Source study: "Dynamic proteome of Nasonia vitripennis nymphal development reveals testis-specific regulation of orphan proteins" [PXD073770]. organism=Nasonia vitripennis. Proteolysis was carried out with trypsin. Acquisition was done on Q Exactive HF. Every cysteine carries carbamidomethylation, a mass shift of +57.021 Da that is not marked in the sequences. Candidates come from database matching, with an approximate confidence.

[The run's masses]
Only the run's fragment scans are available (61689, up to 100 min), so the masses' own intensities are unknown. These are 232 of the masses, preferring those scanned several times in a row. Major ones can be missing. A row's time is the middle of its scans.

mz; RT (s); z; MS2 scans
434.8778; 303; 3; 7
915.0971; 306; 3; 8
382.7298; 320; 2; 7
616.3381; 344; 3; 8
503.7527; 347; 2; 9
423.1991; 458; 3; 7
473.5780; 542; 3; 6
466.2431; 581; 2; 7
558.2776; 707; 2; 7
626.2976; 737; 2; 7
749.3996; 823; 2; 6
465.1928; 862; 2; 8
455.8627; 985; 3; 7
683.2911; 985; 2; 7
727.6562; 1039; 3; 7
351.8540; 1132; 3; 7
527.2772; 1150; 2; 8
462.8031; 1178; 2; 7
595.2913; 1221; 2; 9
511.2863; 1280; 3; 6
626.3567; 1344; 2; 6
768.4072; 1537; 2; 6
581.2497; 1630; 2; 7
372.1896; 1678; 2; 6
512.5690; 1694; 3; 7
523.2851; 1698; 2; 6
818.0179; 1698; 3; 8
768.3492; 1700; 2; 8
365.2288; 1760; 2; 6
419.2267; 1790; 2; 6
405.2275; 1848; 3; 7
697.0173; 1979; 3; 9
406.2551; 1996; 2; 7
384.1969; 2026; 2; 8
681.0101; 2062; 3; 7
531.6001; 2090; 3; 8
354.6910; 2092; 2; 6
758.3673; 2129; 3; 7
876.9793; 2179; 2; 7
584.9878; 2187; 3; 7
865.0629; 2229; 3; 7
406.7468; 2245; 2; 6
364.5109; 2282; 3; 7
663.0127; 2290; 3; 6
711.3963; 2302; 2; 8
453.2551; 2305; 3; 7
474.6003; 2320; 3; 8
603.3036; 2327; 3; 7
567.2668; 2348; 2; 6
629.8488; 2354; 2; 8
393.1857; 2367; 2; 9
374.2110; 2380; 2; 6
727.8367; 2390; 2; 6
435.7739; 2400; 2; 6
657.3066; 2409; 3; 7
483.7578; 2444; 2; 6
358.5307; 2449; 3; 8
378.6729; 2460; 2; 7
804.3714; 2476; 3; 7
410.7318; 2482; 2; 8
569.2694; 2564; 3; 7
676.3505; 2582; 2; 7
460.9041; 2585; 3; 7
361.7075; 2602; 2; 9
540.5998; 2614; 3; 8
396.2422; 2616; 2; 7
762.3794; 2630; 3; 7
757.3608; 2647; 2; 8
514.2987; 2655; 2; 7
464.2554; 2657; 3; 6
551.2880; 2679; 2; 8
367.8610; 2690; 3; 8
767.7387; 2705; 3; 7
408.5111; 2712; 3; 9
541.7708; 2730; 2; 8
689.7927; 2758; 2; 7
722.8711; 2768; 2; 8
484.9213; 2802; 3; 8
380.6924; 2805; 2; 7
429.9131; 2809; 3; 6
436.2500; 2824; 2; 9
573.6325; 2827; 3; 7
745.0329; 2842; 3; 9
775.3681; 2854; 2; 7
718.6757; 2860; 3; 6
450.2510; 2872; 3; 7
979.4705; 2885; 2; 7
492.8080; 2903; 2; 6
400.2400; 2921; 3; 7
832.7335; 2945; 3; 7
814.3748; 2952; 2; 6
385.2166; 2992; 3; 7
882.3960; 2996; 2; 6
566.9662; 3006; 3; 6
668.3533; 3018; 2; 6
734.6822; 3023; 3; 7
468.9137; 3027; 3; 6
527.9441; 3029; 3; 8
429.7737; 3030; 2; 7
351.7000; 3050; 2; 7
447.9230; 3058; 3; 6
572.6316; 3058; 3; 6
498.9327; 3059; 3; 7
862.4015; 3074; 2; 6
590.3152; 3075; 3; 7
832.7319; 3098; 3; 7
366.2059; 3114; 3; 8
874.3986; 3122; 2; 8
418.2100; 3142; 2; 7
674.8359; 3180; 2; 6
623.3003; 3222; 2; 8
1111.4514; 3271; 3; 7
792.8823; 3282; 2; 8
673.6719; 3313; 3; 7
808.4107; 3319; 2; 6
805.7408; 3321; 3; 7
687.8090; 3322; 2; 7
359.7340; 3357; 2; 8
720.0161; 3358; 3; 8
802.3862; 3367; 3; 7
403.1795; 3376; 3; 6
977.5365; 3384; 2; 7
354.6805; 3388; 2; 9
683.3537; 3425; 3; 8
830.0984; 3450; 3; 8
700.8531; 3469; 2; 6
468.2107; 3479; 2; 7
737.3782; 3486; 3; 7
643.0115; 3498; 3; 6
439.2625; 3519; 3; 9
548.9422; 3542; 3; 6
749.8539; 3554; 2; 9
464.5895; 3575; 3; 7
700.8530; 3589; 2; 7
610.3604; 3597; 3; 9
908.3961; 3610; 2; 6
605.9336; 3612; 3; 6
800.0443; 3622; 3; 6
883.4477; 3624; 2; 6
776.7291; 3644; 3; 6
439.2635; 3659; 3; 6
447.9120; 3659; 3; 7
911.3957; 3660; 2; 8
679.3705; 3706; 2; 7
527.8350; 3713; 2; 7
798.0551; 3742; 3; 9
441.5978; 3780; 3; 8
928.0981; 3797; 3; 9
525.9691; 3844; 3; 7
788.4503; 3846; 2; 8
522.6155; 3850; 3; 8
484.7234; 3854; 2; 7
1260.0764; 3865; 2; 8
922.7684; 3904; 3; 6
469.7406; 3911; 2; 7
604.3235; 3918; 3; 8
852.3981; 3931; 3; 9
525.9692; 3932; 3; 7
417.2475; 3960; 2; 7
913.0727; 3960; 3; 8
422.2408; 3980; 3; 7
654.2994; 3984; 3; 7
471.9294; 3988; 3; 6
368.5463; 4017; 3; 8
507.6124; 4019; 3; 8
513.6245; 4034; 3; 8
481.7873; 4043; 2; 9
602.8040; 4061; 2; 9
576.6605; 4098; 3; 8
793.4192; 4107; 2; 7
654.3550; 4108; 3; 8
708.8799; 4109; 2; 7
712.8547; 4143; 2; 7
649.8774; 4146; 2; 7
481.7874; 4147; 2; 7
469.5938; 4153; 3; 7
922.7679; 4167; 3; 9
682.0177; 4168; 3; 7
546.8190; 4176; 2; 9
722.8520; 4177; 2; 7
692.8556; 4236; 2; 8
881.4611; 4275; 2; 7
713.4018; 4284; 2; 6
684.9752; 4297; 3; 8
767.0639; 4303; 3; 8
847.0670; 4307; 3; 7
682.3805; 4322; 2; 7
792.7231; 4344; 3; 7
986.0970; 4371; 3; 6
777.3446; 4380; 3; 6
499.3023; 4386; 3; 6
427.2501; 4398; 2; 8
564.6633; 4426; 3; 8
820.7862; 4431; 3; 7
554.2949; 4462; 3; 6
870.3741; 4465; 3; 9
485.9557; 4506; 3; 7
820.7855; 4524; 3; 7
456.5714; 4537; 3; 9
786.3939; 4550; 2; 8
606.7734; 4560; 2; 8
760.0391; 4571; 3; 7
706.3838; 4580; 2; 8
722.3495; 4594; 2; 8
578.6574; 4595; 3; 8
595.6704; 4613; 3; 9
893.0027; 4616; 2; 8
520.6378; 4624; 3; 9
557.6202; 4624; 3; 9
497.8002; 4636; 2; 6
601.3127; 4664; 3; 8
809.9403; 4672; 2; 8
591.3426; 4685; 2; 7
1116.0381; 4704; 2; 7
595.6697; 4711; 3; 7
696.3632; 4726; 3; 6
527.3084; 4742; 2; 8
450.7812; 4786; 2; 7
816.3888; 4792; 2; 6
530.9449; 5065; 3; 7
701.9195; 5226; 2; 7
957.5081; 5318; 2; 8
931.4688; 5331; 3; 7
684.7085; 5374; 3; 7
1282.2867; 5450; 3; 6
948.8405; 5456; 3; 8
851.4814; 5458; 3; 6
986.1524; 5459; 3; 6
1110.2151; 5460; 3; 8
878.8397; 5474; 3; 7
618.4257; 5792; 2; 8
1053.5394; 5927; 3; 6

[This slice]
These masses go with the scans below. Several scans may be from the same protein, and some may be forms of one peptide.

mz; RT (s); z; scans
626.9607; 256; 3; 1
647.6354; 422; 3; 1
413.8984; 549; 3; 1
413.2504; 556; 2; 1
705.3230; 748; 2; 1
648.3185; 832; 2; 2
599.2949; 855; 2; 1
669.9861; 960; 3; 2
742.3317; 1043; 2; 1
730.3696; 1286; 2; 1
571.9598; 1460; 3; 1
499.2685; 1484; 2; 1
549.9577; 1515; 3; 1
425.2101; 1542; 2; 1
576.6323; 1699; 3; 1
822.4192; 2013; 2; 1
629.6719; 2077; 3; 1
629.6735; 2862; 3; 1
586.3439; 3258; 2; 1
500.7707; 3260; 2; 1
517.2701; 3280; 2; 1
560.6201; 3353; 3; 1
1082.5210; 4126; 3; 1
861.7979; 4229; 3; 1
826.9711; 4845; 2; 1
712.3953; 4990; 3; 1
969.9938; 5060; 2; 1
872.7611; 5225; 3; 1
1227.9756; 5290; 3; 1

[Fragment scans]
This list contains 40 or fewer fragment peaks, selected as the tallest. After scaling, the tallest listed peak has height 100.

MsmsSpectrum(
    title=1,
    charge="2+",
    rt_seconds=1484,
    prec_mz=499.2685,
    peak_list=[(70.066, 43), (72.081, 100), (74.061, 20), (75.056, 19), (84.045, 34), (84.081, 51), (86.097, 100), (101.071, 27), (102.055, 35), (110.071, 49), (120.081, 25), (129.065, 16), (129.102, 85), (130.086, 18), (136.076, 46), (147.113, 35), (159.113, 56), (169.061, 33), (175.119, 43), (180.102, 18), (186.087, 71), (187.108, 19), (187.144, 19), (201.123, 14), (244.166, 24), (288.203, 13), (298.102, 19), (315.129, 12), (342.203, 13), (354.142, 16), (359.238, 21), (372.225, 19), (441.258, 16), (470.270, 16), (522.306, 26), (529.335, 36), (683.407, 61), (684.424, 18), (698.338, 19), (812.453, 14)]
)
Labelled peaks: 147.113 = y1 +K, 244.166 = y2 +P, 372.225 = y4 +GA, 683.407 = y7 +PTI, 342.203 = y7²⁺, 812.453 = y8 +E, 186.087 = b2 +GQ, 315.129 = b3 +E, 129.102 = y1-H2O, 130.086 = y1-NH3, 169.061 = b2-NH3, 298.102 = b3-NH3, 70.066 = imm P, 74.061 = imm T, 84.045 = imm E-H2O, 84.081 = imm K-NH3, 86.097 = imm L/I, 101.071 = imm Q, 102.055 = imm E
Possible identities:
* GQEPTIGAPK | firm, 99%
Protein: Splicing factor 3A subunit 1 (A0A7M7G8I3)

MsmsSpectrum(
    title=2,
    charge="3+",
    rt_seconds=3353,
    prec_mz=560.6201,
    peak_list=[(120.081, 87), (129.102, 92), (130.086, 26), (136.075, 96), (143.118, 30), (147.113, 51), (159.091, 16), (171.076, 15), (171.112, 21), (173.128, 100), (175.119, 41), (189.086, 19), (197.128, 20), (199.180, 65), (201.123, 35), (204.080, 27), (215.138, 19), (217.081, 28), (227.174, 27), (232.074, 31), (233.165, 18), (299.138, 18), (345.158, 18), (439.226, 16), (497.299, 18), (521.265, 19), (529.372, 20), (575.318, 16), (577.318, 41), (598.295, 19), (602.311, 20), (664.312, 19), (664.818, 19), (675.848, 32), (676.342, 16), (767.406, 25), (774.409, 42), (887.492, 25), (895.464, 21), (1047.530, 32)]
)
Labelled peaks: 147.113 = y1 +K, 1047.530 = y10, 602.311 = y12²⁺ +GV, 675.848 = y13²⁺ +F, 217.081 = b2 +TD, 129.102 = y1-H2O, 130.086 = y1-NH3, 189.086 = a2, 120.081 = imm F
Possible identities:
* TDIFGVGDEETAIGKK | good, 90%
Protein: Splicing factor 3A subunit 1 (A0A7M7G8I3)

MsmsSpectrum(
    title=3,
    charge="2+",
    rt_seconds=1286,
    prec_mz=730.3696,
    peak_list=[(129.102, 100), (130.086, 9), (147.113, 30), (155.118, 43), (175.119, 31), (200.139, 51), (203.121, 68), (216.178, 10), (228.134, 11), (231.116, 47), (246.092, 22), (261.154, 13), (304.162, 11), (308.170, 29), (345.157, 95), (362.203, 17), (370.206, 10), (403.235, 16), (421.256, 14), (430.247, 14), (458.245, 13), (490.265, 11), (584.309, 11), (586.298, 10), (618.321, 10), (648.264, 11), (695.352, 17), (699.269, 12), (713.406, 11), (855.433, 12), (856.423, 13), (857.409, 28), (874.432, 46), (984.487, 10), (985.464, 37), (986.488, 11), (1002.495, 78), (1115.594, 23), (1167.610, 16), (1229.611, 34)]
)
Labelled peaks: 147.113 = y1 +K, 261.154 = y2 +N, 362.203 = y3 +T, 490.265 = y4 +Q, 618.321 = y5 +Q, 874.432 = y7 +QQ, 1002.495 = y8 +Q, 1115.594 = y9 +I, 1229.611 = y10 +N, 231.116 = b2 +VM, 345.157 = b3 +N, 458.245 = b4 +I, 586.298 = b5 +Q, 129.102 = y1-H2O, 130.086 = y1-NH3, 856.423 = y7-H2O, 857.409 = y7-NH3, 984.487 = y8-H2O, 985.464 = y8-NH3, 203.121 = a2, 430.247 = a4, 200.139 = internal NI-CO, 228.134 = internal NI, 246.092 = internal MN, 370.206 = internal IQQ
Possible identities:
* VMNIQQQQQTNK | firm, 99%
Protein: SAM domain-containing protein (A0A7M7QMZ9)

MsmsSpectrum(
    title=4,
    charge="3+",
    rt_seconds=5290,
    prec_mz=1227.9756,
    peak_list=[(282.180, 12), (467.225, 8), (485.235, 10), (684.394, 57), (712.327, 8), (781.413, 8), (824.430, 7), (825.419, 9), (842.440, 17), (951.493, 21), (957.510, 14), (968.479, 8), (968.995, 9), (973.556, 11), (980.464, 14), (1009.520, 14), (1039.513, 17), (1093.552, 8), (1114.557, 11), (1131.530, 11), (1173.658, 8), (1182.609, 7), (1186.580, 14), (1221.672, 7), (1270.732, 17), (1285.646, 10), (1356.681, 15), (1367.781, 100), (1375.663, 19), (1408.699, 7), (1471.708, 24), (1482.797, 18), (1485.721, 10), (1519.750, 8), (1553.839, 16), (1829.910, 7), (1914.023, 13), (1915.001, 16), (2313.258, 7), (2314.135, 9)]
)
Labelled peaks: 973.556 = y9, 1173.658 = y11 +SI, 1270.732 = y12 +P, 1367.781 = y13 +P, 684.394 = y13²⁺, 1482.797 = y14 +D, 1553.839 = y15 +A, 485.235 = b4, 842.440 = b7 +PFI, 1182.609 = b10 +PKD, 467.225 = b4-H2O, 712.327 = b6-NH3, 824.430 = b7-H2O, 825.419 = b7-NH3
Possible identities:
* QVEQPFIPKDPPLDFEFVADPPSISALDLDIVK picked at isotope +2 | good, 90%
Protein: Splicing factor 3A subunit 1 (A0A7M7G8I3)

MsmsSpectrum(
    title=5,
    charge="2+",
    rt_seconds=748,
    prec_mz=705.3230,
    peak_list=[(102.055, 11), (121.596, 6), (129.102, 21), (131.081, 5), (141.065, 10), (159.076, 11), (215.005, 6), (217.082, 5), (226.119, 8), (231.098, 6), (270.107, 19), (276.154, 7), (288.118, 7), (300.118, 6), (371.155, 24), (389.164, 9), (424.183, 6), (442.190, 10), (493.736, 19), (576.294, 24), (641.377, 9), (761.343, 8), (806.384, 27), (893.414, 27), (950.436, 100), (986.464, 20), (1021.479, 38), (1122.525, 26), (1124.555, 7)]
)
Labelled peaks: 276.154 = y2 +EK, 576.294 = y5 +SNV, 806.384 = y7 +TE, 893.414 = y8 +S, 950.436 = y9 +G, 1021.479 = y10 +A, 1122.525 = y11 +T, 159.076 = b2 +AS, 288.118 = b3 +E, 389.164 = b4 +T, 129.102 = y1-H2O, 141.065 = b2-H2O, 270.107 = b3-H2O, 371.155 = b4-H2O, 442.190 = b5-H2O, 131.081 = a2, 217.082 = internal SE, 231.098 = internal ET, 102.055 = imm E
Possible identities:
* ASETAGSTESNVEK | firm, 99%
Protein: THO complex subunit 2 (A0A7M7GBJ8)

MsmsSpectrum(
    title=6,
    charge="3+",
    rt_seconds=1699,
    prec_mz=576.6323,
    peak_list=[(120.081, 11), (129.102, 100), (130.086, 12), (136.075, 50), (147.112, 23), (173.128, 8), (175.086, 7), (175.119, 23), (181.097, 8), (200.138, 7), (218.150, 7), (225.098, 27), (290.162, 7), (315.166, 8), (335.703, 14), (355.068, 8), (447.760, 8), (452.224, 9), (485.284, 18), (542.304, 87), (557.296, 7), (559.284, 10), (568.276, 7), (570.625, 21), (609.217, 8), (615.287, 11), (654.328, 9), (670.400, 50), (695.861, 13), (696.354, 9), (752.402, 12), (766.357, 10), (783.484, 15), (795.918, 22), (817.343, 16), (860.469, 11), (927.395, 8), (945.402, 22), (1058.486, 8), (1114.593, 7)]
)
Labelled peaks: 175.119 = y1 +R, 485.284 = y4 +PVN, 542.304 = y5 +G, 670.400 = y6 +K, 335.703 = y6²⁺, 783.484 = y7 +I, 557.296 = y10²⁺ +SDQ, 695.861 = y12²⁺ +NY, 752.402 = y13²⁺ +I, 795.918 = y14²⁺ +S, 225.098 = b2 +HS, 452.224 = b4 +IN, 615.287 = b5 +Y, 817.343 = b7 +SD, 945.402 = b8 +Q, 1058.486 = b9 +I, 447.760 = y8-NH3²⁺, 927.395 = b8-H2O, 570.625 = p-H2O³⁺, 315.166 = internal SIN, 136.075 = imm Y
Possible identities:
* HSINYSDQIKGPVNR | firm, 99%
Protein: DNA replication licensing factor MCM7 (100122006, A0A7M7G6Y0)

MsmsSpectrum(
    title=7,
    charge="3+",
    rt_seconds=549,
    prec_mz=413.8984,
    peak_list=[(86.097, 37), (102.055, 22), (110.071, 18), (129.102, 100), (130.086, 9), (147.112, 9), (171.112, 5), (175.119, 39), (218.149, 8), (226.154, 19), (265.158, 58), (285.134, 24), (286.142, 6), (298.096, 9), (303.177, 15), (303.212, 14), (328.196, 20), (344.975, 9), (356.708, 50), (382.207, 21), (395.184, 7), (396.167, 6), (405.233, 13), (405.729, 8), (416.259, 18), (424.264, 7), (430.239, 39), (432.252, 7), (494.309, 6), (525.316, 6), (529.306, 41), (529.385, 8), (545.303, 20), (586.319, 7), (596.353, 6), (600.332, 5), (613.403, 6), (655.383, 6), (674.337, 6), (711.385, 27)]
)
Labelled peaks: 175.119 = y1 +R, 303.212 = y2 +K, 432.252 = y3 +E, 529.306 = y4 +P, 265.158 = y4²⁺, 424.264 = b4, 525.316 = b5 +T, 596.353 = b6 +A, 711.385 = b7 +D, 102.055 = imm E
Possible identities:
* ARPVTADPEKR | firm, 99%
Protein: histone acetyltransferase (A0A7M7Q5K8)

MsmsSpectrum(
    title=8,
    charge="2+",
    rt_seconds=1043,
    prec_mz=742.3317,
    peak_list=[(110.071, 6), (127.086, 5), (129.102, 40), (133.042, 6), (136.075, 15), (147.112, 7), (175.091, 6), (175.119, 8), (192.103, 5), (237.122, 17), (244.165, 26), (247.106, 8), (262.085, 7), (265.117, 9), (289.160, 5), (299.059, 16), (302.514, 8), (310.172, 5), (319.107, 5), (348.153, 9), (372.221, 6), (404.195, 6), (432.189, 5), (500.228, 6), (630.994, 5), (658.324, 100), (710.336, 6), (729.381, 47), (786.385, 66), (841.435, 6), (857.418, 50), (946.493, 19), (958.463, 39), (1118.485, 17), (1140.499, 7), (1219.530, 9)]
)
Labelled peaks: 175.119 = y1 +R, 289.160 = y2 +N, 658.324 = y6, 786.385 = y8 +GA, 857.418 = y9 +A, 958.463 = y10 +T, 1118.485 = y11 +C, 1219.530 = y12 +T, 265.117 = b2 +YT, 247.106 = b2-H2O, 348.153 = b3-H2O, 237.122 = a2, 262.085 = internal TC, 133.042 = imm C(cam), 136.075 = imm Y
Possible identities:
* YTTCTAGAPSGQNR | firm, 99%
Protein: SAM domain-containing protein (A0A7M7QMZ9)

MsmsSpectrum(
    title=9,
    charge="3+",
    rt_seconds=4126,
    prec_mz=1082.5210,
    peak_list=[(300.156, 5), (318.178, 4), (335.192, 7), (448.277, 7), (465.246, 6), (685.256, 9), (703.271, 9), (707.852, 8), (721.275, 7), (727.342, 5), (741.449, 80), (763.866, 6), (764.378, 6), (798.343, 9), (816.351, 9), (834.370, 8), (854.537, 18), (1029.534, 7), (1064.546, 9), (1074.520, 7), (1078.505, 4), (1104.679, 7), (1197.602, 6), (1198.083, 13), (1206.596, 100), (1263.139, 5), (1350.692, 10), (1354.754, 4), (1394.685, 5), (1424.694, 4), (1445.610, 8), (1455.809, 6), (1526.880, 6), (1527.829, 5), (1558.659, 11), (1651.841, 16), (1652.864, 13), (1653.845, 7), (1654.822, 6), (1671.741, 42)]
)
Labelled peaks: 335.192 = y3 +STK, 448.277 = y4 +I, 741.449 = y7 +PPV, 854.537 = y8 +L, 1104.679 = y10 +HI, 1455.809 = y13 +TSY, 1206.596 = y21²⁺, 1263.139 = y22²⁺ +I, 300.156 = b3 +LAD, 721.275 = b7, 834.370 = b8 +I, 1197.602 = y21-H2O²⁺, 1198.083 = y21-NH3²⁺, 703.271 = b7-H2O, 816.351 = b8-H2O
Possible identities:
* LADCSSSIPEECNQQATSYHILPPVISTK | good, 90%
Protein: GH16 domain-containing protein (A0A7M7QCM7)

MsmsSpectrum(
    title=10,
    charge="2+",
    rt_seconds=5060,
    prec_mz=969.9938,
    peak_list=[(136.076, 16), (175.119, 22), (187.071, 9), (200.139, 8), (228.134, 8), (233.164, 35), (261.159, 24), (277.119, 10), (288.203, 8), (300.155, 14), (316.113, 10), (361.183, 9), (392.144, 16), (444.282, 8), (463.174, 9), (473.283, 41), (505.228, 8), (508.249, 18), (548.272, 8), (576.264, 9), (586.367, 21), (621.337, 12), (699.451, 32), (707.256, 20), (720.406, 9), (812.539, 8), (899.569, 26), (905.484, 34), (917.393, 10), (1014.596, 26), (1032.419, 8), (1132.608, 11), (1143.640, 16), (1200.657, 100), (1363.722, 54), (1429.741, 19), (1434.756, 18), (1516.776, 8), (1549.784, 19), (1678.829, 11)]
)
Labelled peaks: 175.119 = y1 +R, 288.203 = y2 +L, 473.283 = y4 +GQ, 586.367 = y5 +L, 699.451 = y6 +L, 812.539 = y7 +I, 899.569 = y8 +S, 1014.596 = y9 +D, 1143.640 = y10 +E, 1200.657 = y11 +G, 1363.722 = y12 +Y, 1434.756 = y13 +A, 1549.784 = y14 +D, 1678.829 = y15 +E, 261.159 = b2 +LF, 505.228 = b4 +ED, 576.264 = b5 +A, 233.164 = a2, 548.272 = a5, 187.071 = internal DA, 277.119 = internal FE, 316.113 = internal EDA, 392.144 = internal FED, 136.076 = imm Y
Possible identities:
* LFEDAYGEDSILLGQLR | firm, 99%
Protein: GH16 domain-containing protein (A0A7M7QCM7)

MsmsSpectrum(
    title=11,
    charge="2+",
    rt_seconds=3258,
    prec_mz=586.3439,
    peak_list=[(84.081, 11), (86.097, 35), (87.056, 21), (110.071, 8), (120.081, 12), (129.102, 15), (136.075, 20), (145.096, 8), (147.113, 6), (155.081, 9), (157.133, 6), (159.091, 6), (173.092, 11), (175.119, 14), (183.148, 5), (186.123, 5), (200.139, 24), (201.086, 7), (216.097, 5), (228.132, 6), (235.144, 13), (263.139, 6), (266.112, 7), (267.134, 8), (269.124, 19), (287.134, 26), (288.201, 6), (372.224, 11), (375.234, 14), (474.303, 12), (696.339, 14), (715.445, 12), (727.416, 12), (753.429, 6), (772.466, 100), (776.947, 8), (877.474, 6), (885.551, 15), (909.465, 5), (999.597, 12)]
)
Labelled peaks: 175.119 = y1 +R, 375.234 = y3 +TV, 474.303 = y4 +V, 715.445 = y6 +QL, 772.466 = y7 +G, 885.551 = y8 +I, 999.597 = y9 +N, 173.092 = b2 +AT, 287.134 = b3 +N, 155.081 = b2-H2O, 269.124 = b3-H2O, 145.096 = a2, 200.139 = internal NI-CO, 216.097 = internal TN, 228.132 = internal NI, 86.097 = imm L/I, 87.056 = imm N
Possible identities:
* ATNIGQLVTVR | firm, 99%
Protein: DNA replication licensing factor MCM7 (100122006, A0A7M7G6Y0)

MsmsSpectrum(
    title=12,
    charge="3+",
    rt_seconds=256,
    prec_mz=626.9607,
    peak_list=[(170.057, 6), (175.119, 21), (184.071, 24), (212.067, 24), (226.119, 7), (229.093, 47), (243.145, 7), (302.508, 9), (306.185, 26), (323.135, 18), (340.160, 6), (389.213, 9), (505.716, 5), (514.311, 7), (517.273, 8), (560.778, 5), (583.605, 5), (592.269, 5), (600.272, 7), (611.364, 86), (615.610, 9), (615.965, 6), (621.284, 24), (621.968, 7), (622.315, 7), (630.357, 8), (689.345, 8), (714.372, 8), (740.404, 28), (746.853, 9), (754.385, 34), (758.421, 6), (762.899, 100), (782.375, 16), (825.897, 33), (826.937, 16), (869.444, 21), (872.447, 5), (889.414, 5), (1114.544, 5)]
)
Labelled peaks: 175.119 = y1 +R, 514.311 = y4 +PNK, 611.364 = y5 +P, 306.185 = y5²⁺, 740.404 = y6 +E, 869.444 = y7 +E, 560.778 = y9²⁺ +NH, 689.345 = y11²⁺ +KE, 746.853 = y12²⁺ +D, 782.375 = y13²⁺ +A, 825.897 = y14²⁺ +S, 229.093 = b2 +NN, 505.716 = b9²⁺, 212.067 = b2-NH3, 621.284 = p-NH3³⁺, 243.145 = internal NK
Possible identities:
* NNSADKENHEEPPNKR | firm, 99%
Protein: SAM domain-containing protein (A0A7M7QMZ9)

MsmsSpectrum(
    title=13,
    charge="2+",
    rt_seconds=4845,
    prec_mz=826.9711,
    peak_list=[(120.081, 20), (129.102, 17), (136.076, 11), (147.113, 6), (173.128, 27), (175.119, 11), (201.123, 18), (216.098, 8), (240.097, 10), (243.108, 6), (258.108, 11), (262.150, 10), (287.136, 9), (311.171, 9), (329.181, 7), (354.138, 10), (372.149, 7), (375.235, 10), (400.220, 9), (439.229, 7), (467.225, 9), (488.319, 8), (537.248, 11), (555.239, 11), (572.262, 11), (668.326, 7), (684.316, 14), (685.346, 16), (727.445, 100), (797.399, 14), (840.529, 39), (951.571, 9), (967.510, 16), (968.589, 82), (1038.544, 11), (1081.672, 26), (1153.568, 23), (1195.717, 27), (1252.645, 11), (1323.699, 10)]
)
Labelled peaks: 175.119 = y1 +R, 262.150 = y2 +S, 375.235 = y3 +L, 488.319 = y4 +L, 727.445 = y7 +PAA, 840.529 = y8 +L, 968.589 = y9 +Q, 1081.672 = y10 +I, 1195.717 = y11 +N, 201.123 = b2 +SI, 572.262 = b5 +EQN, 685.346 = b6 +I, 555.239 = b5-NH3, 668.326 = b6-NH3, 173.128 = a2, 240.097 = internal EQ-H2O, 243.108 = internal QN, 258.108 = internal EQ, 354.138 = internal EQN-H2O, 372.149 = internal EQN
Possible identities:
* SIEQNIQLPAALLSR | good, 95%
Protein: DNA replication licensing factor MCM7 (100122006, A0A7M7G6Y0)
Likely interfering peptide: ISQAVDAGIIFSTDSK/2 at m/z 826.43, with 147.113 = y1, 329.181 = b3, 400.220 = b4, 537.248 = y5, 684.316 = y6, 797.399 = y7, 967.510 = y9, 1038.544 = y10, 1153.568 = y11, 1252.645 = y12

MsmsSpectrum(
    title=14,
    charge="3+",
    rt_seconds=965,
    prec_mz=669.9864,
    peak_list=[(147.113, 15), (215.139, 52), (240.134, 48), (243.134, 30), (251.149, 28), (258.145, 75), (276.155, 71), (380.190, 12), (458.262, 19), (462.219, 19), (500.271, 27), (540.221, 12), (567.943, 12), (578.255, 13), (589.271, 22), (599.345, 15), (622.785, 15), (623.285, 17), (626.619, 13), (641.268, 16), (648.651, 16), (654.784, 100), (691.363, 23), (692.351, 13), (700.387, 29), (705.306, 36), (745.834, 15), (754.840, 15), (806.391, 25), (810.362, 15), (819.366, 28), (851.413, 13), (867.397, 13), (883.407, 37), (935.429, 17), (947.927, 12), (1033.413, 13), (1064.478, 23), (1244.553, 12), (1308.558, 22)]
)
Labelled peaks: 215.139 = y2 +PV, 1308.558 = b12, 654.784 = b12²⁺, 705.306 = b13²⁺ +T, 867.397 = b17²⁺, 1244.553 = b12-CH4SO, 935.429 = b19-H2O²⁺
Possible identities:
* IDSMRM(+15.99)DSTTGPTPVAGGPV picked at isotope +3 | speculative, 30%
* IDSM(+15.99)RMDSTTGPTPVAGGPV picked at isotope +3 | speculative, 25%
Same sequence; the site is what is uncertain.
Protein: SAM domain-containing protein (A0A7M7QMZ9), if the peptide is right

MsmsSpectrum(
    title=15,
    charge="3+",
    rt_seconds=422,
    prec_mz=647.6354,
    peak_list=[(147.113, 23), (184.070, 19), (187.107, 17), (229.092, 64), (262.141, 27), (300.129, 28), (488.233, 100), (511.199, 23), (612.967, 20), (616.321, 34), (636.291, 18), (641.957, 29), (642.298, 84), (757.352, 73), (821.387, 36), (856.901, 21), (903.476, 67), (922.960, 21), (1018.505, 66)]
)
Labelled peaks: 147.113 = y1 +K, 262.141 = y2 +D, 488.233 = y4 +PE, 616.321 = y5 +K, 903.476 = y8 +SSI, 1018.505 = y9 +D, 821.387 = y14²⁺, 856.901 = y15²⁺ +A, 229.092 = b2 +NN, 300.129 = b3 +A, 511.199 = b9-NH3²⁺, 641.957 = p-NH3³⁺
Possible identities:
* NNAKDENHDSSIKPEDK | firm, 99%
Protein: SAM domain-containing protein (A0A7M7QMZ9)

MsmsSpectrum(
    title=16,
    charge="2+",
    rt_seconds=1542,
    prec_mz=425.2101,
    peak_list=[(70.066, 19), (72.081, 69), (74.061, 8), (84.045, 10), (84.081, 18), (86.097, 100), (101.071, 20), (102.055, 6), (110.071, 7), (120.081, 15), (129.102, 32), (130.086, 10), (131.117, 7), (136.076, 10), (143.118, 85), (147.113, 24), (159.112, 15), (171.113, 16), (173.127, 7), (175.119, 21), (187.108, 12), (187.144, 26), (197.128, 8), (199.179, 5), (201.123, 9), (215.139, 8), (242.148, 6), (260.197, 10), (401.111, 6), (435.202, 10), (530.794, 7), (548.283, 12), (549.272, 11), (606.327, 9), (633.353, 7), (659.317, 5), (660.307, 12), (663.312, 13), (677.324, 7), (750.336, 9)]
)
Labelled peaks: 175.119 = y1 +R, 435.202 = y3 +ME, 548.283 = y4 +I, 663.312 = y5 +D, 750.336 = y6 +S, 187.108 = b2 +VS, 159.112 = a2, 72.081 = imm V, 84.045 = imm E-H2O, 86.097 = imm L/I, 102.055 = imm E
Possible identities:
* VSDIMER | firm, 99%
Protein: DNA replication licensing factor MCM7 (100122006, A0A7M7G6Y0)

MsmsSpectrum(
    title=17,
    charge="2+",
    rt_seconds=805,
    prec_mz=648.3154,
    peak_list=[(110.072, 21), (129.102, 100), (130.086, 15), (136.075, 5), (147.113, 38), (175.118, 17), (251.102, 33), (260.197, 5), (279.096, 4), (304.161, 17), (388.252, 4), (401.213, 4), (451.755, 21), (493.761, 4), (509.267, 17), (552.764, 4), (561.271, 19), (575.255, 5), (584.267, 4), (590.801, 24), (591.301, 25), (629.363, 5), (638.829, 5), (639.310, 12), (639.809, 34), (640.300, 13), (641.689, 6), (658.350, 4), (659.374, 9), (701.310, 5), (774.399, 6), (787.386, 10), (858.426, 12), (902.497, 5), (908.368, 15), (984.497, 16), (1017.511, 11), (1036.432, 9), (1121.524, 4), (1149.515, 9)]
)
Labelled peaks: 147.113 = y1 +K, 260.197 = y2 +L, 388.252 = y3 +Q, 659.374 = y5 +RD, 774.399 = y6 +D, 902.497 = y7 +K, 451.755 = y7²⁺, 1017.511 = y8 +D, 509.267 = y8²⁺, 590.801 = y9²⁺ +Y, 279.096 = b2 +DY, 908.368 = b7, 1036.432 = b8 +Q, 1149.515 = b9 +L, 575.255 = b9²⁺, 129.102 = y1-H2O, 130.086 = y1-NH3, 251.102 = a2, 639.310 = p-H2O²⁺, 639.809 = p-NH3²⁺, 136.075 = imm Y, 591.301 = y9²⁺ M+1
Possible identities:
* DYDKDRDQLK | firm, 99%
Protein: DNA replication licensing factor MCM7 (100122006, A0A7M7G6Y0)

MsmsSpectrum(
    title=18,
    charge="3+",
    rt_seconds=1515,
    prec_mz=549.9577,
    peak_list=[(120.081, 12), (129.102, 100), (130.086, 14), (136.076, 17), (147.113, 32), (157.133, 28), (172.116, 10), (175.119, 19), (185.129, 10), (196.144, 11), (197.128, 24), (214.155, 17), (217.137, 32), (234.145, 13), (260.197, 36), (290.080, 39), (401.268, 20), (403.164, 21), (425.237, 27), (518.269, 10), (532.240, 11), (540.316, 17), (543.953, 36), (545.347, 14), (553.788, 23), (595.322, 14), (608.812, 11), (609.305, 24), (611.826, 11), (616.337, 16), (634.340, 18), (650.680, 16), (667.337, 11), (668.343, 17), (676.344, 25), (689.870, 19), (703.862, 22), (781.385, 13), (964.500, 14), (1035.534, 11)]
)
Labelled peaks: 147.113 = y1 +K, 234.145 = y2 +S, 634.340 = y6, 425.237 = y8²⁺ +SK, 964.500 = y9 +D, 1035.534 = y10 +A, 518.269 = y10²⁺, 553.788 = y11²⁺ +A, 668.343 = y13²⁺ +TQ, 703.862 = y14²⁺ +A, 129.102 = y1-H2O, 130.086 = y1-NH3, 608.812 = y12-H2O²⁺, 609.305 = y12-NH3²⁺, 595.322 = b6-H2O, 667.337 = b7-NH3, 781.385 = b8-H2O, 214.155 = a2, 543.953 = p-H2O³⁺, 157.133 = internal LA-CO, 185.129 = internal LA
Possible identities:
* QLATQAADSKDLTASK | firm, 99%
Protein: THO complex subunit 2 (A0A7M7GBJ8)

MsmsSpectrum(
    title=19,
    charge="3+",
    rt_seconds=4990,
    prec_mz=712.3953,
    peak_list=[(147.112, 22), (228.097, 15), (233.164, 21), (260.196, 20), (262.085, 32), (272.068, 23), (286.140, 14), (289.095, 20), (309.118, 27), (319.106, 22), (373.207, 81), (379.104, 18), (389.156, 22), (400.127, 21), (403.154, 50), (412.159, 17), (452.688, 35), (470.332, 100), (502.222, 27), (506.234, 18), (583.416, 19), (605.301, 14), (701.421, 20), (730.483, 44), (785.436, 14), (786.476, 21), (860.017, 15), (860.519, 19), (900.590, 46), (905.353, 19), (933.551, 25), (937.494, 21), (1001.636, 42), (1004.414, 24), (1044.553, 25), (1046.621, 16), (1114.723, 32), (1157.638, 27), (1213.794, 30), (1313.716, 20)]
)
Labelled peaks: 147.112 = y1 +K, 260.196 = y2 +L, 470.332 = y4 +PI, 583.416 = y5 +L, 730.483 = y6 +F, 900.590 = y8 +GI, 1001.636 = y9 +T, 1114.723 = y10 +L, 1213.794 = y11 +V, 860.017 = y16²⁺, 289.095 = b2 +QC, 412.159 = b7²⁺, 272.068 = b2-NH3, 400.127 = b3-NH3, 403.154 = b7-H2O²⁺, 905.353 = b8-NH3, 452.688 = b8-H2O²⁺, 1004.414 = b9-NH3, 502.222 = b9-H2O²⁺, 389.156 = a3, 506.234 = internal PGDHV, 605.301 = internal PGDHVV, 860.519 = y16²⁺ M+1
Possible identities:
* QCQPGDHVVLTGIFLPILK | firm, 99%
Protein: DNA replication licensing factor MCM7 (100122006, A0A7M7G6Y0)

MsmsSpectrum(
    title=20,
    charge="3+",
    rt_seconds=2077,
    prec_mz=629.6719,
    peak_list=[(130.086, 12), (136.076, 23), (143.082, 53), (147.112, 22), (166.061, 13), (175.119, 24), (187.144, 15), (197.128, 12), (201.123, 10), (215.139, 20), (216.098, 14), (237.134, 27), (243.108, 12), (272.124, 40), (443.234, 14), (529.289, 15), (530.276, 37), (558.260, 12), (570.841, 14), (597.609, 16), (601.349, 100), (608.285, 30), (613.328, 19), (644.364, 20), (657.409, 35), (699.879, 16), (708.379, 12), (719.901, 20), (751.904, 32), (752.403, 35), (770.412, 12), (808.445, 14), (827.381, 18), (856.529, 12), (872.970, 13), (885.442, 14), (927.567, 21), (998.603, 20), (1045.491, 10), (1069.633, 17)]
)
Labelled peaks: 147.112 = y1 +K, 856.529 = y8, 927.567 = y9 +A, 998.603 = y10 +A, 1069.633 = y11 +A, 570.841 = y12²⁺ +A, 644.364 = y13²⁺ +M(+15.99), 708.379 = y14²⁺ +Q, 751.904 = y15²⁺ +S, 808.445 = y16²⁺ +L, 872.970 = y17²⁺ +E, 143.082 = b2 +AA, 272.124 = b3 +E, 130.086 = y1-NH3, 699.879 = y14-NH3²⁺, 719.901 = y15-CH4SO²⁺, 752.403 = y15²⁺ M+1
Possible identities:
* AAELSQM(+15.99)AAAAAKPQATLK | firm, 99%
Protein: Splicing factor 3A subunit 1 (A0A7M7G8I3)
Likely interfering peptide: VHLENMGSHDIVDGNPR/3 at m/z 630.63, with 175.119 = y1, 237.134 = b2, 443.234 = y4, 558.260 = y5, 770.412 = y7, 885.442 = y8

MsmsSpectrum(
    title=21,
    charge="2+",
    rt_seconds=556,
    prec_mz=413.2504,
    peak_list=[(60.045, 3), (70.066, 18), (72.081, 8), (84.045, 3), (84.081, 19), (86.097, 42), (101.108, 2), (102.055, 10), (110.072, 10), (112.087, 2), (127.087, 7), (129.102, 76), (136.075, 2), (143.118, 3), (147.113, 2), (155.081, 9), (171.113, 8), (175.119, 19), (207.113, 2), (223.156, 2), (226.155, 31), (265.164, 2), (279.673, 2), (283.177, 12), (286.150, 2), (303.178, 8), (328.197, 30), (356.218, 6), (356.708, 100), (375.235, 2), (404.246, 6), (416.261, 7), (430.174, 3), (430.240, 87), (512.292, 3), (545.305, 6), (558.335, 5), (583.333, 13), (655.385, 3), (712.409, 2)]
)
Labelled peaks: 175.119 = y1 +R, 430.240 = y4 +PAS, 558.335 = y5 +K, 279.673 = y5²⁺, 655.385 = y6 +P, 328.197 = y6²⁺, 712.409 = y7 +G, 356.708 = y7²⁺, 171.113 = b2 +IG, 207.113 = y4-NH3²⁺, 143.118 = a2, 404.246 = p-H2O²⁺, 127.087 = internal GP-CO, 155.081 = internal GP, 226.155 = internal PK, 283.177 = internal GPK, 60.045 = imm S, 70.066 = imm P, 84.081 = imm K-NH3, 86.097 = imm L/I, 101.108 = imm K, 112.087 = imm R-NH3
Possible identities:
* IGPKPASR | firm, 99%
Protein: Splicing factor 3A subunit 1 (A0A7M7G8I3)

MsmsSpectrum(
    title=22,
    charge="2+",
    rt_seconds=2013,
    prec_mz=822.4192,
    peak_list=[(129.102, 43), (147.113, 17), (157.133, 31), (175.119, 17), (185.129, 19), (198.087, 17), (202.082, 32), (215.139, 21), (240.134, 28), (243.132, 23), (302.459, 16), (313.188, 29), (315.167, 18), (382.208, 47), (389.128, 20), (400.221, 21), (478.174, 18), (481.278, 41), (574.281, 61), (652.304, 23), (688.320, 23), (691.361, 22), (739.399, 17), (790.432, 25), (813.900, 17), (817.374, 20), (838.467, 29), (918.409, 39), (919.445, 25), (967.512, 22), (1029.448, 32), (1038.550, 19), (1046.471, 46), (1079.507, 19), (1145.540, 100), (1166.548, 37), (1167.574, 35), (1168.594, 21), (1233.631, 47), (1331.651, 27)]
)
Labelled peaks: 147.113 = y1 +K, 574.281 = y5, 688.320 = y6 +N, 817.374 = y7 +E, 918.409 = y8 +T, 1046.471 = y9 +Q, 1145.540 = y10 +V, 1331.651 = y12 +SV, 185.129 = b2 +AI, 313.188 = b3 +Q, 400.221 = b4 +S, 129.102 = y1-H2O, 1029.448 = y9-NH3, 382.208 = b4-H2O, 481.278 = b5-H2O, 157.133 = a2, 813.900 = p-NH3²⁺, 202.082 = internal SN, 315.167 = internal QSV
Possible identities:
* AIQSVVQTENPSNEK | firm, 99%
Protein: GDP-L-fucose synthase (100116222, A0A7M7G2V0)

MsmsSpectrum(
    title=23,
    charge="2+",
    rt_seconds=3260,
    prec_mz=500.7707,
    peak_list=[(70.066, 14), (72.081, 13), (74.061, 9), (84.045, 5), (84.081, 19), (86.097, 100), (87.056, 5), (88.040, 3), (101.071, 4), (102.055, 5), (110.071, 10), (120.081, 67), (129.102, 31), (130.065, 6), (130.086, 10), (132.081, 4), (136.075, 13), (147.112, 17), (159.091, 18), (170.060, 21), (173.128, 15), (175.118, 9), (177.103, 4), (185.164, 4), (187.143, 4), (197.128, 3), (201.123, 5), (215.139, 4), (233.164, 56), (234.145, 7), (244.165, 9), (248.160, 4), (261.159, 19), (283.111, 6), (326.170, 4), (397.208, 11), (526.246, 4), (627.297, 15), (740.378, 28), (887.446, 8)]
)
Labelled peaks: 147.112 = y1 +K, 234.145 = y2 +S, 397.208 = y3 +Y, 526.246 = y4 +E, 627.297 = y5 +T, 740.378 = y6 +L, 887.446 = y7 +F, 261.159 = b2 +LF, 129.102 = y1-H2O, 130.086 = y1-NH3, 233.164 = a2, 187.143 = internal LT-CO, 197.128 = internal LT-H2O, 215.139 = internal LT, 74.061 = imm T, 84.045 = imm E-H2O, 84.081 = imm K-NH3, 86.097 = imm L/I, 102.055 = imm E, 120.081 = imm F, 136.075 = imm Y
Possible identities:
* LFLTEYSK | firm, 99%
Protein: DNA replication licensing factor MCM7 (100122006, A0A7M7G6Y0)

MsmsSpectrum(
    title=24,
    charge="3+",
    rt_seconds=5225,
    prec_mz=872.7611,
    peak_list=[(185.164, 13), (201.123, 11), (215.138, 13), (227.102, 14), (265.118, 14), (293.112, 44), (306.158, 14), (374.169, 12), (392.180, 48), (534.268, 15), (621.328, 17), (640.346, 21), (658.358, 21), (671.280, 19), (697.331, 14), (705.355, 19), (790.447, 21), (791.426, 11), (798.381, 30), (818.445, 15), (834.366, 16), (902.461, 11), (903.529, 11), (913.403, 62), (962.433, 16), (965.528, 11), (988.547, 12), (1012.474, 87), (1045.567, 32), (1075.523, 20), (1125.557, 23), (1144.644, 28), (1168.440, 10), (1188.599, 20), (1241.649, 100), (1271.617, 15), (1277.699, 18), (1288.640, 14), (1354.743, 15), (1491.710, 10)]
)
Labelled peaks: 306.158 = y2 +MR, 534.268 = y4 +VE, 697.331 = y5 +Y, 798.381 = y6 +T, 913.403 = y7 +D, 1012.474 = y8 +V, 1125.557 = y9 +I, 658.358 = b6, 1491.710 = b13, 640.346 = b6-H2O, 392.180 = internal DYI
Possible identities:
* SKTPMIPEDLTDYIVDTYVEMR | good, 90%
Protein: DNA replication licensing factor MCM7 (100122006, A0A7M7G6Y0)

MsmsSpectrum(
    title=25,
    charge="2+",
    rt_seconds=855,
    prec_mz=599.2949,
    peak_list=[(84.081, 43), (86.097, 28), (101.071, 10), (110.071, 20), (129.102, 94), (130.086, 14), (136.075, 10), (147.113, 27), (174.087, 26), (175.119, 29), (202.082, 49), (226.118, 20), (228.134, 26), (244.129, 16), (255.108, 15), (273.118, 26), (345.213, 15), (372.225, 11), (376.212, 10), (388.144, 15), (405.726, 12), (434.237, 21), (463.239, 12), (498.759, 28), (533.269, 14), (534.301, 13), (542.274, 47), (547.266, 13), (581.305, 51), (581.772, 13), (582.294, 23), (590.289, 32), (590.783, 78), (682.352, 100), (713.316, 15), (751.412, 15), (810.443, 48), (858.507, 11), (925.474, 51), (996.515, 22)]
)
Labelled peaks: 175.119 = y1 +R, 434.237 = y4 +TSA, 581.305 = y5 +F, 682.352 = y6 +T, 810.443 = y7 +K, 405.726 = y7²⁺, 925.474 = y8 +D, 463.239 = y8²⁺, 996.515 = y9 +A, 498.759 = y9²⁺, 542.274 = y10²⁺ +S, 202.082 = b2 +NS, 273.118 = b3 +A, 388.144 = b4 +D, 533.269 = y10-H2O²⁺, 255.108 = b3-H2O, 174.087 = a2, 590.289 = p-H2O²⁺, 590.783 = p-NH3²⁺, 244.129 = internal DK, 84.081 = imm K-NH3
Possible identities:
* NSADKTFTSAR | firm, 99%
Protein: DNA replication licensing factor MCM7 (100122006, A0A7M7G6Y0)

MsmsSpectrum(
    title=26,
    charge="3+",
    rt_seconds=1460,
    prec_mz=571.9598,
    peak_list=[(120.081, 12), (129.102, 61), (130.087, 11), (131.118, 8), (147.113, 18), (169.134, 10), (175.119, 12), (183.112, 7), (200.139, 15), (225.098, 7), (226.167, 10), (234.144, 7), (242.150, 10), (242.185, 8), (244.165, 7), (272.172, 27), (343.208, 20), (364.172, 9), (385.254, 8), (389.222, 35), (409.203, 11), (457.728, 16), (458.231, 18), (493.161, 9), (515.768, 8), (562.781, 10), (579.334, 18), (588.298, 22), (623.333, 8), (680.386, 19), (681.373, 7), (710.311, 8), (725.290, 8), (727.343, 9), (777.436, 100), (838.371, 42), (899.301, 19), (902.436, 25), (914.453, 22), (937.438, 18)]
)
Labelled peaks: 175.119 = y1 +R, 272.172 = y2 +P, 385.254 = y3 +I, 579.334 = y5 +GH, 680.386 = y6 +T, 777.436 = y7 +P, 389.222 = y7²⁺, 242.150 = b2 +IQ, 710.311 = b6, 838.371 = b7 +Q, 937.438 = b8 +V, 225.098 = internal HS
Possible identities:
* IQEHSDQVPTGHIPR | firm, 99%
Protein: DNA replication licensing factor MCM7 (100122006, A0A7M7G6Y0)

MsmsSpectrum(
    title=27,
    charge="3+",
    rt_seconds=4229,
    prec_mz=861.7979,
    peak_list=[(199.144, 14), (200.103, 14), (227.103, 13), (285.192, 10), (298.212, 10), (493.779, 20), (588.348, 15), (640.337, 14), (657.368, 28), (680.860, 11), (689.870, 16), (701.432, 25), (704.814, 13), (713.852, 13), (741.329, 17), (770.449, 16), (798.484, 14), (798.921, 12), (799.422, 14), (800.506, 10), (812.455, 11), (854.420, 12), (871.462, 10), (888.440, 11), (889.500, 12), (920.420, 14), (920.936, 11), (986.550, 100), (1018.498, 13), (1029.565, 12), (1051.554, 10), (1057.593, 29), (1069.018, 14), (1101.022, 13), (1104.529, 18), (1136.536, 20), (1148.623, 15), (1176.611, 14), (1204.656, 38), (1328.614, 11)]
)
Labelled peaks: 889.500 = y9, 986.550 = y10 +P, 493.779 = y10²⁺, 1057.593 = y11 +A, 1204.656 = y12 +F, 640.337 = b11²⁺, 689.870 = b12²⁺ +V, 798.921 = b14²⁺ +FA, 227.103 = b2-NH3, 680.860 = b12-H2O²⁺, 799.422 = b14²⁺ M+1
Possible identities:
* DKHLDKLAQETVFAPGTAIEASLK picked at isotope +1 | tentative, 60%
Protein: Splicing factor 3A subunit 1 (A0A7M7G8I3), if the peptide is right

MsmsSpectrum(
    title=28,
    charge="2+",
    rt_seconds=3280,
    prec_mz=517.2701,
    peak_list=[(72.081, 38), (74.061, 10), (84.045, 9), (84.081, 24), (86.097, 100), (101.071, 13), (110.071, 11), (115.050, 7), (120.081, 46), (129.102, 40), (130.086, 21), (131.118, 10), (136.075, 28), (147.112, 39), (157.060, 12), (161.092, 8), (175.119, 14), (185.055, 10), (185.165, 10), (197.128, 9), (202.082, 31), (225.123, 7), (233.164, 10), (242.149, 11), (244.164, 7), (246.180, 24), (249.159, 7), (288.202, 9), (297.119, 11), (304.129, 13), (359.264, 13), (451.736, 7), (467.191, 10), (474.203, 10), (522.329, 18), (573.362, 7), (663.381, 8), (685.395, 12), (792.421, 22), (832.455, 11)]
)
Labelled peaks: 147.112 = y1 +K, 246.180 = y2 +V, 359.264 = y3 +I, 522.329 = y4 +Y, 685.395 = y5 +Y, 832.455 = y6 +F, 202.082 = b2 +SN, 129.102 = y1-H2O, 130.086 = y1-NH3, 185.055 = b2-NH3, 474.203 = internal FYY, 72.081 = imm V, 84.081 = imm K-NH3, 86.097 = imm L/I, 120.081 = imm F, 136.075 = imm Y
Possible identities:
* SNFYYIVK | firm, 99%
Protein: THO complex subunit 2 (A0A7M7GBJ8)

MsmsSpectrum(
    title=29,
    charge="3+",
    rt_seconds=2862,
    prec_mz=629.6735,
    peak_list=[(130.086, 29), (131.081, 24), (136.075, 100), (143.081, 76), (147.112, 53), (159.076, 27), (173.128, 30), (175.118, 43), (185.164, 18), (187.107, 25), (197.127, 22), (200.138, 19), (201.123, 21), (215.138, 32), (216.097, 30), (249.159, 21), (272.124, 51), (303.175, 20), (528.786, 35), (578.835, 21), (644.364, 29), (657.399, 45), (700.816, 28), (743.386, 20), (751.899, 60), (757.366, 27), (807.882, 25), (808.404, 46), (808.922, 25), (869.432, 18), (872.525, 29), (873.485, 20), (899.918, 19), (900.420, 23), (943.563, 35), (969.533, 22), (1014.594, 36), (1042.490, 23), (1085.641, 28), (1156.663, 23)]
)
Labelled peaks: 147.112 = y1 +K, 657.399 = y6, 872.525 = y8 +SK, 943.563 = y9 +A, 1014.594 = y10 +A, 1085.641 = y11 +A, 1156.663 = y12 +A, 578.835 = y12²⁺, 644.364 = y13²⁺ +M, 751.899 = y15²⁺ +SQ, 143.081 = b2 +AA, 272.124 = b3 +E, 130.086 = y1-NH3, 743.386 = y15-NH3²⁺, 131.081 = internal AS-CO, 159.076 = internal AS, 173.128 = internal LS-CO, 197.127 = internal TL-H2O, 201.123 = internal LS, 215.138 = internal TL, 216.097 = internal SQ
Possible identities:
* AAELSQMAAAASKPQATLK | firm, 99%
Protein: a variant or close relative of Splicing factor 3A subunit 1 (A0A7M7G8I3)

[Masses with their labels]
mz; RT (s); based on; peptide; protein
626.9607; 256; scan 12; NNSADKENHEEPPNKR; SAM domain-containing protein (A0A7M7QMZ9)
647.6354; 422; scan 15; NNAKDENHDSSIKPEDK; SAM domain-containing protein (A0A7M7QMZ9)
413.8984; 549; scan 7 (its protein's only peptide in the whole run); ARPVTADPEKR; histone acetyltransferase (A0A7M7Q5K8) (rests on one peptide)
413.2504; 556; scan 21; IGPKPASR; Splicing factor 3A subunit 1 (A0A7M7G8I3)
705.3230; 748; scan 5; ASETAGSTESNVEK; THO complex subunit 2 (A0A7M7GBJ8)
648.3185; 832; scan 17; DYDKDRDQLK; DNA replication licensing factor MCM7 (A0A7M7G6Y0)
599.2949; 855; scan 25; NSADKTFTSAR; DNA replication licensing factor MCM7 (A0A7M7G6Y0)
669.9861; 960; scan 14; IDSMRM(+15.99)DSTTGPTPVAGGPV picked at isotope +3 (only a guess); SAM domain-containing protein (A0A7M7QMZ9), if the peptide is right
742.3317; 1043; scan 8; YTTCTAGAPSGQNR; SAM domain-containing protein (A0A7M7QMZ9)
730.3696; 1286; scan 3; VMNIQQQQQTNK; SAM domain-containing protein (A0A7M7QMZ9)
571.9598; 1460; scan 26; IQEHSDQVPTGHIPR; DNA replication licensing factor MCM7 (A0A7M7G6Y0)
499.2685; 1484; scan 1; GQEPTIGAPK; Splicing factor 3A subunit 1 (A0A7M7G8I3)
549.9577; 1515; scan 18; QLATQAADSKDLTASK; THO complex subunit 2 (A0A7M7GBJ8)
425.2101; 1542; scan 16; VSDIMER; DNA replication licensing factor MCM7 (A0A7M7G6Y0)
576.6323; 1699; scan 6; HSINYSDQIKGPVNR; DNA replication licensing factor MCM7 (A0A7M7G6Y0)
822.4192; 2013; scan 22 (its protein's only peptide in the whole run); AIQSVVQTENPSNEK; GDP-L-fucose synthase (A0A7M7G2V0) (rests on one peptide)
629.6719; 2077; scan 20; AAELSQM(+15.99)AAAAAKPQATLK; Splicing factor 3A subunit 1 (A0A7M7G8I3)
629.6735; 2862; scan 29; AAELSQMAAAASKPQATLK; a variant or close relative of Splicing factor 3A subunit 1 (A0A7M7G8I3)
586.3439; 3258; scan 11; ATNIGQLVTVR; DNA replication licensing factor MCM7 (A0A7M7G6Y0)
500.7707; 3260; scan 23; LFLTEYSK; DNA replication licensing factor MCM7 (A0A7M7G6Y0)
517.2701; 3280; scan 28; SNFYYIVK; THO complex subunit 2 (A0A7M7GBJ8)
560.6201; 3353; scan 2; TDIFGVGDEETAIGKK; Splicing factor 3A subunit 1 (A0A7M7G8I3)
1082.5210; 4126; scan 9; LADCSSSIPEECNQQATSYHILPPVISTK; GH16 domain-containing protein (A0A7M7QCM7)
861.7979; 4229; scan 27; DKHLDKLAQETVFAPGTAIEASLK picked at isotope +1 (uncertain); Splicing factor 3A subunit 1 (A0A7M7G8I3), if the peptide is right
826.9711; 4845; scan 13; SIEQNIQLPAALLSR; DNA replication licensing factor MCM7 (A0A7M7G6Y0)
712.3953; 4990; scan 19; QCQPGDHVVLTGIFLPILK; DNA replication licensing factor MCM7 (A0A7M7G6Y0)
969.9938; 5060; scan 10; LFEDAYGEDSILLGQLR; GH16 domain-containing protein (A0A7M7QCM7)
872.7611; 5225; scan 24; SKTPMIPEDLTDYIVDTYVEMR; DNA replication licensing factor MCM7 (A0A7M7G6Y0)
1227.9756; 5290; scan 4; QVEQPFIPKDPPLDFEFVADPPSISALDLDIVK picked at isotope +2; Splicing factor 3A subunit 1 (A0A7M7G8I3)

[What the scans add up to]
- Scans 1, 2, 4, 20, 21 and 29: 6 peptides of Splicing factor 3A subunit 1 (A0A7M7G8I3) or of its close relatives. Scan 27 may belong here too.
- Scans 3, 8, 12 and 15: 4 peptides of SAM domain-containing protein (A0A7M7QMZ9). These scans cover residues 271-284, 358-369, 819-835 and 923-938 of its 1118 residues. Scan 14 may belong here too.
- Scans 5, 18 and 28: 3 peptides of THO complex subunit 2 (A0A7M7GBJ8). These scans cover residues 94-101, 888-903 and 1178-1191 of its 1439 residues.
- Scans 6, 11, 13, 16, 17, 19, 23, 24, 25 and 26: 10 peptides of DNA replication licensing factor MCM7 (100122006, A0A7M7G6Y0). These scans cover residues 8-25, 158-168, 241-255, 268-286, 505-519, 573-594, 599-609, 647-661 and 685-691 of its 727 residues.
- Scans 9 and 10: 2 peptides of GH16 domain-containing protein (A0A7M7QCM7). These scans cover residues 88-133 of its 354 residues.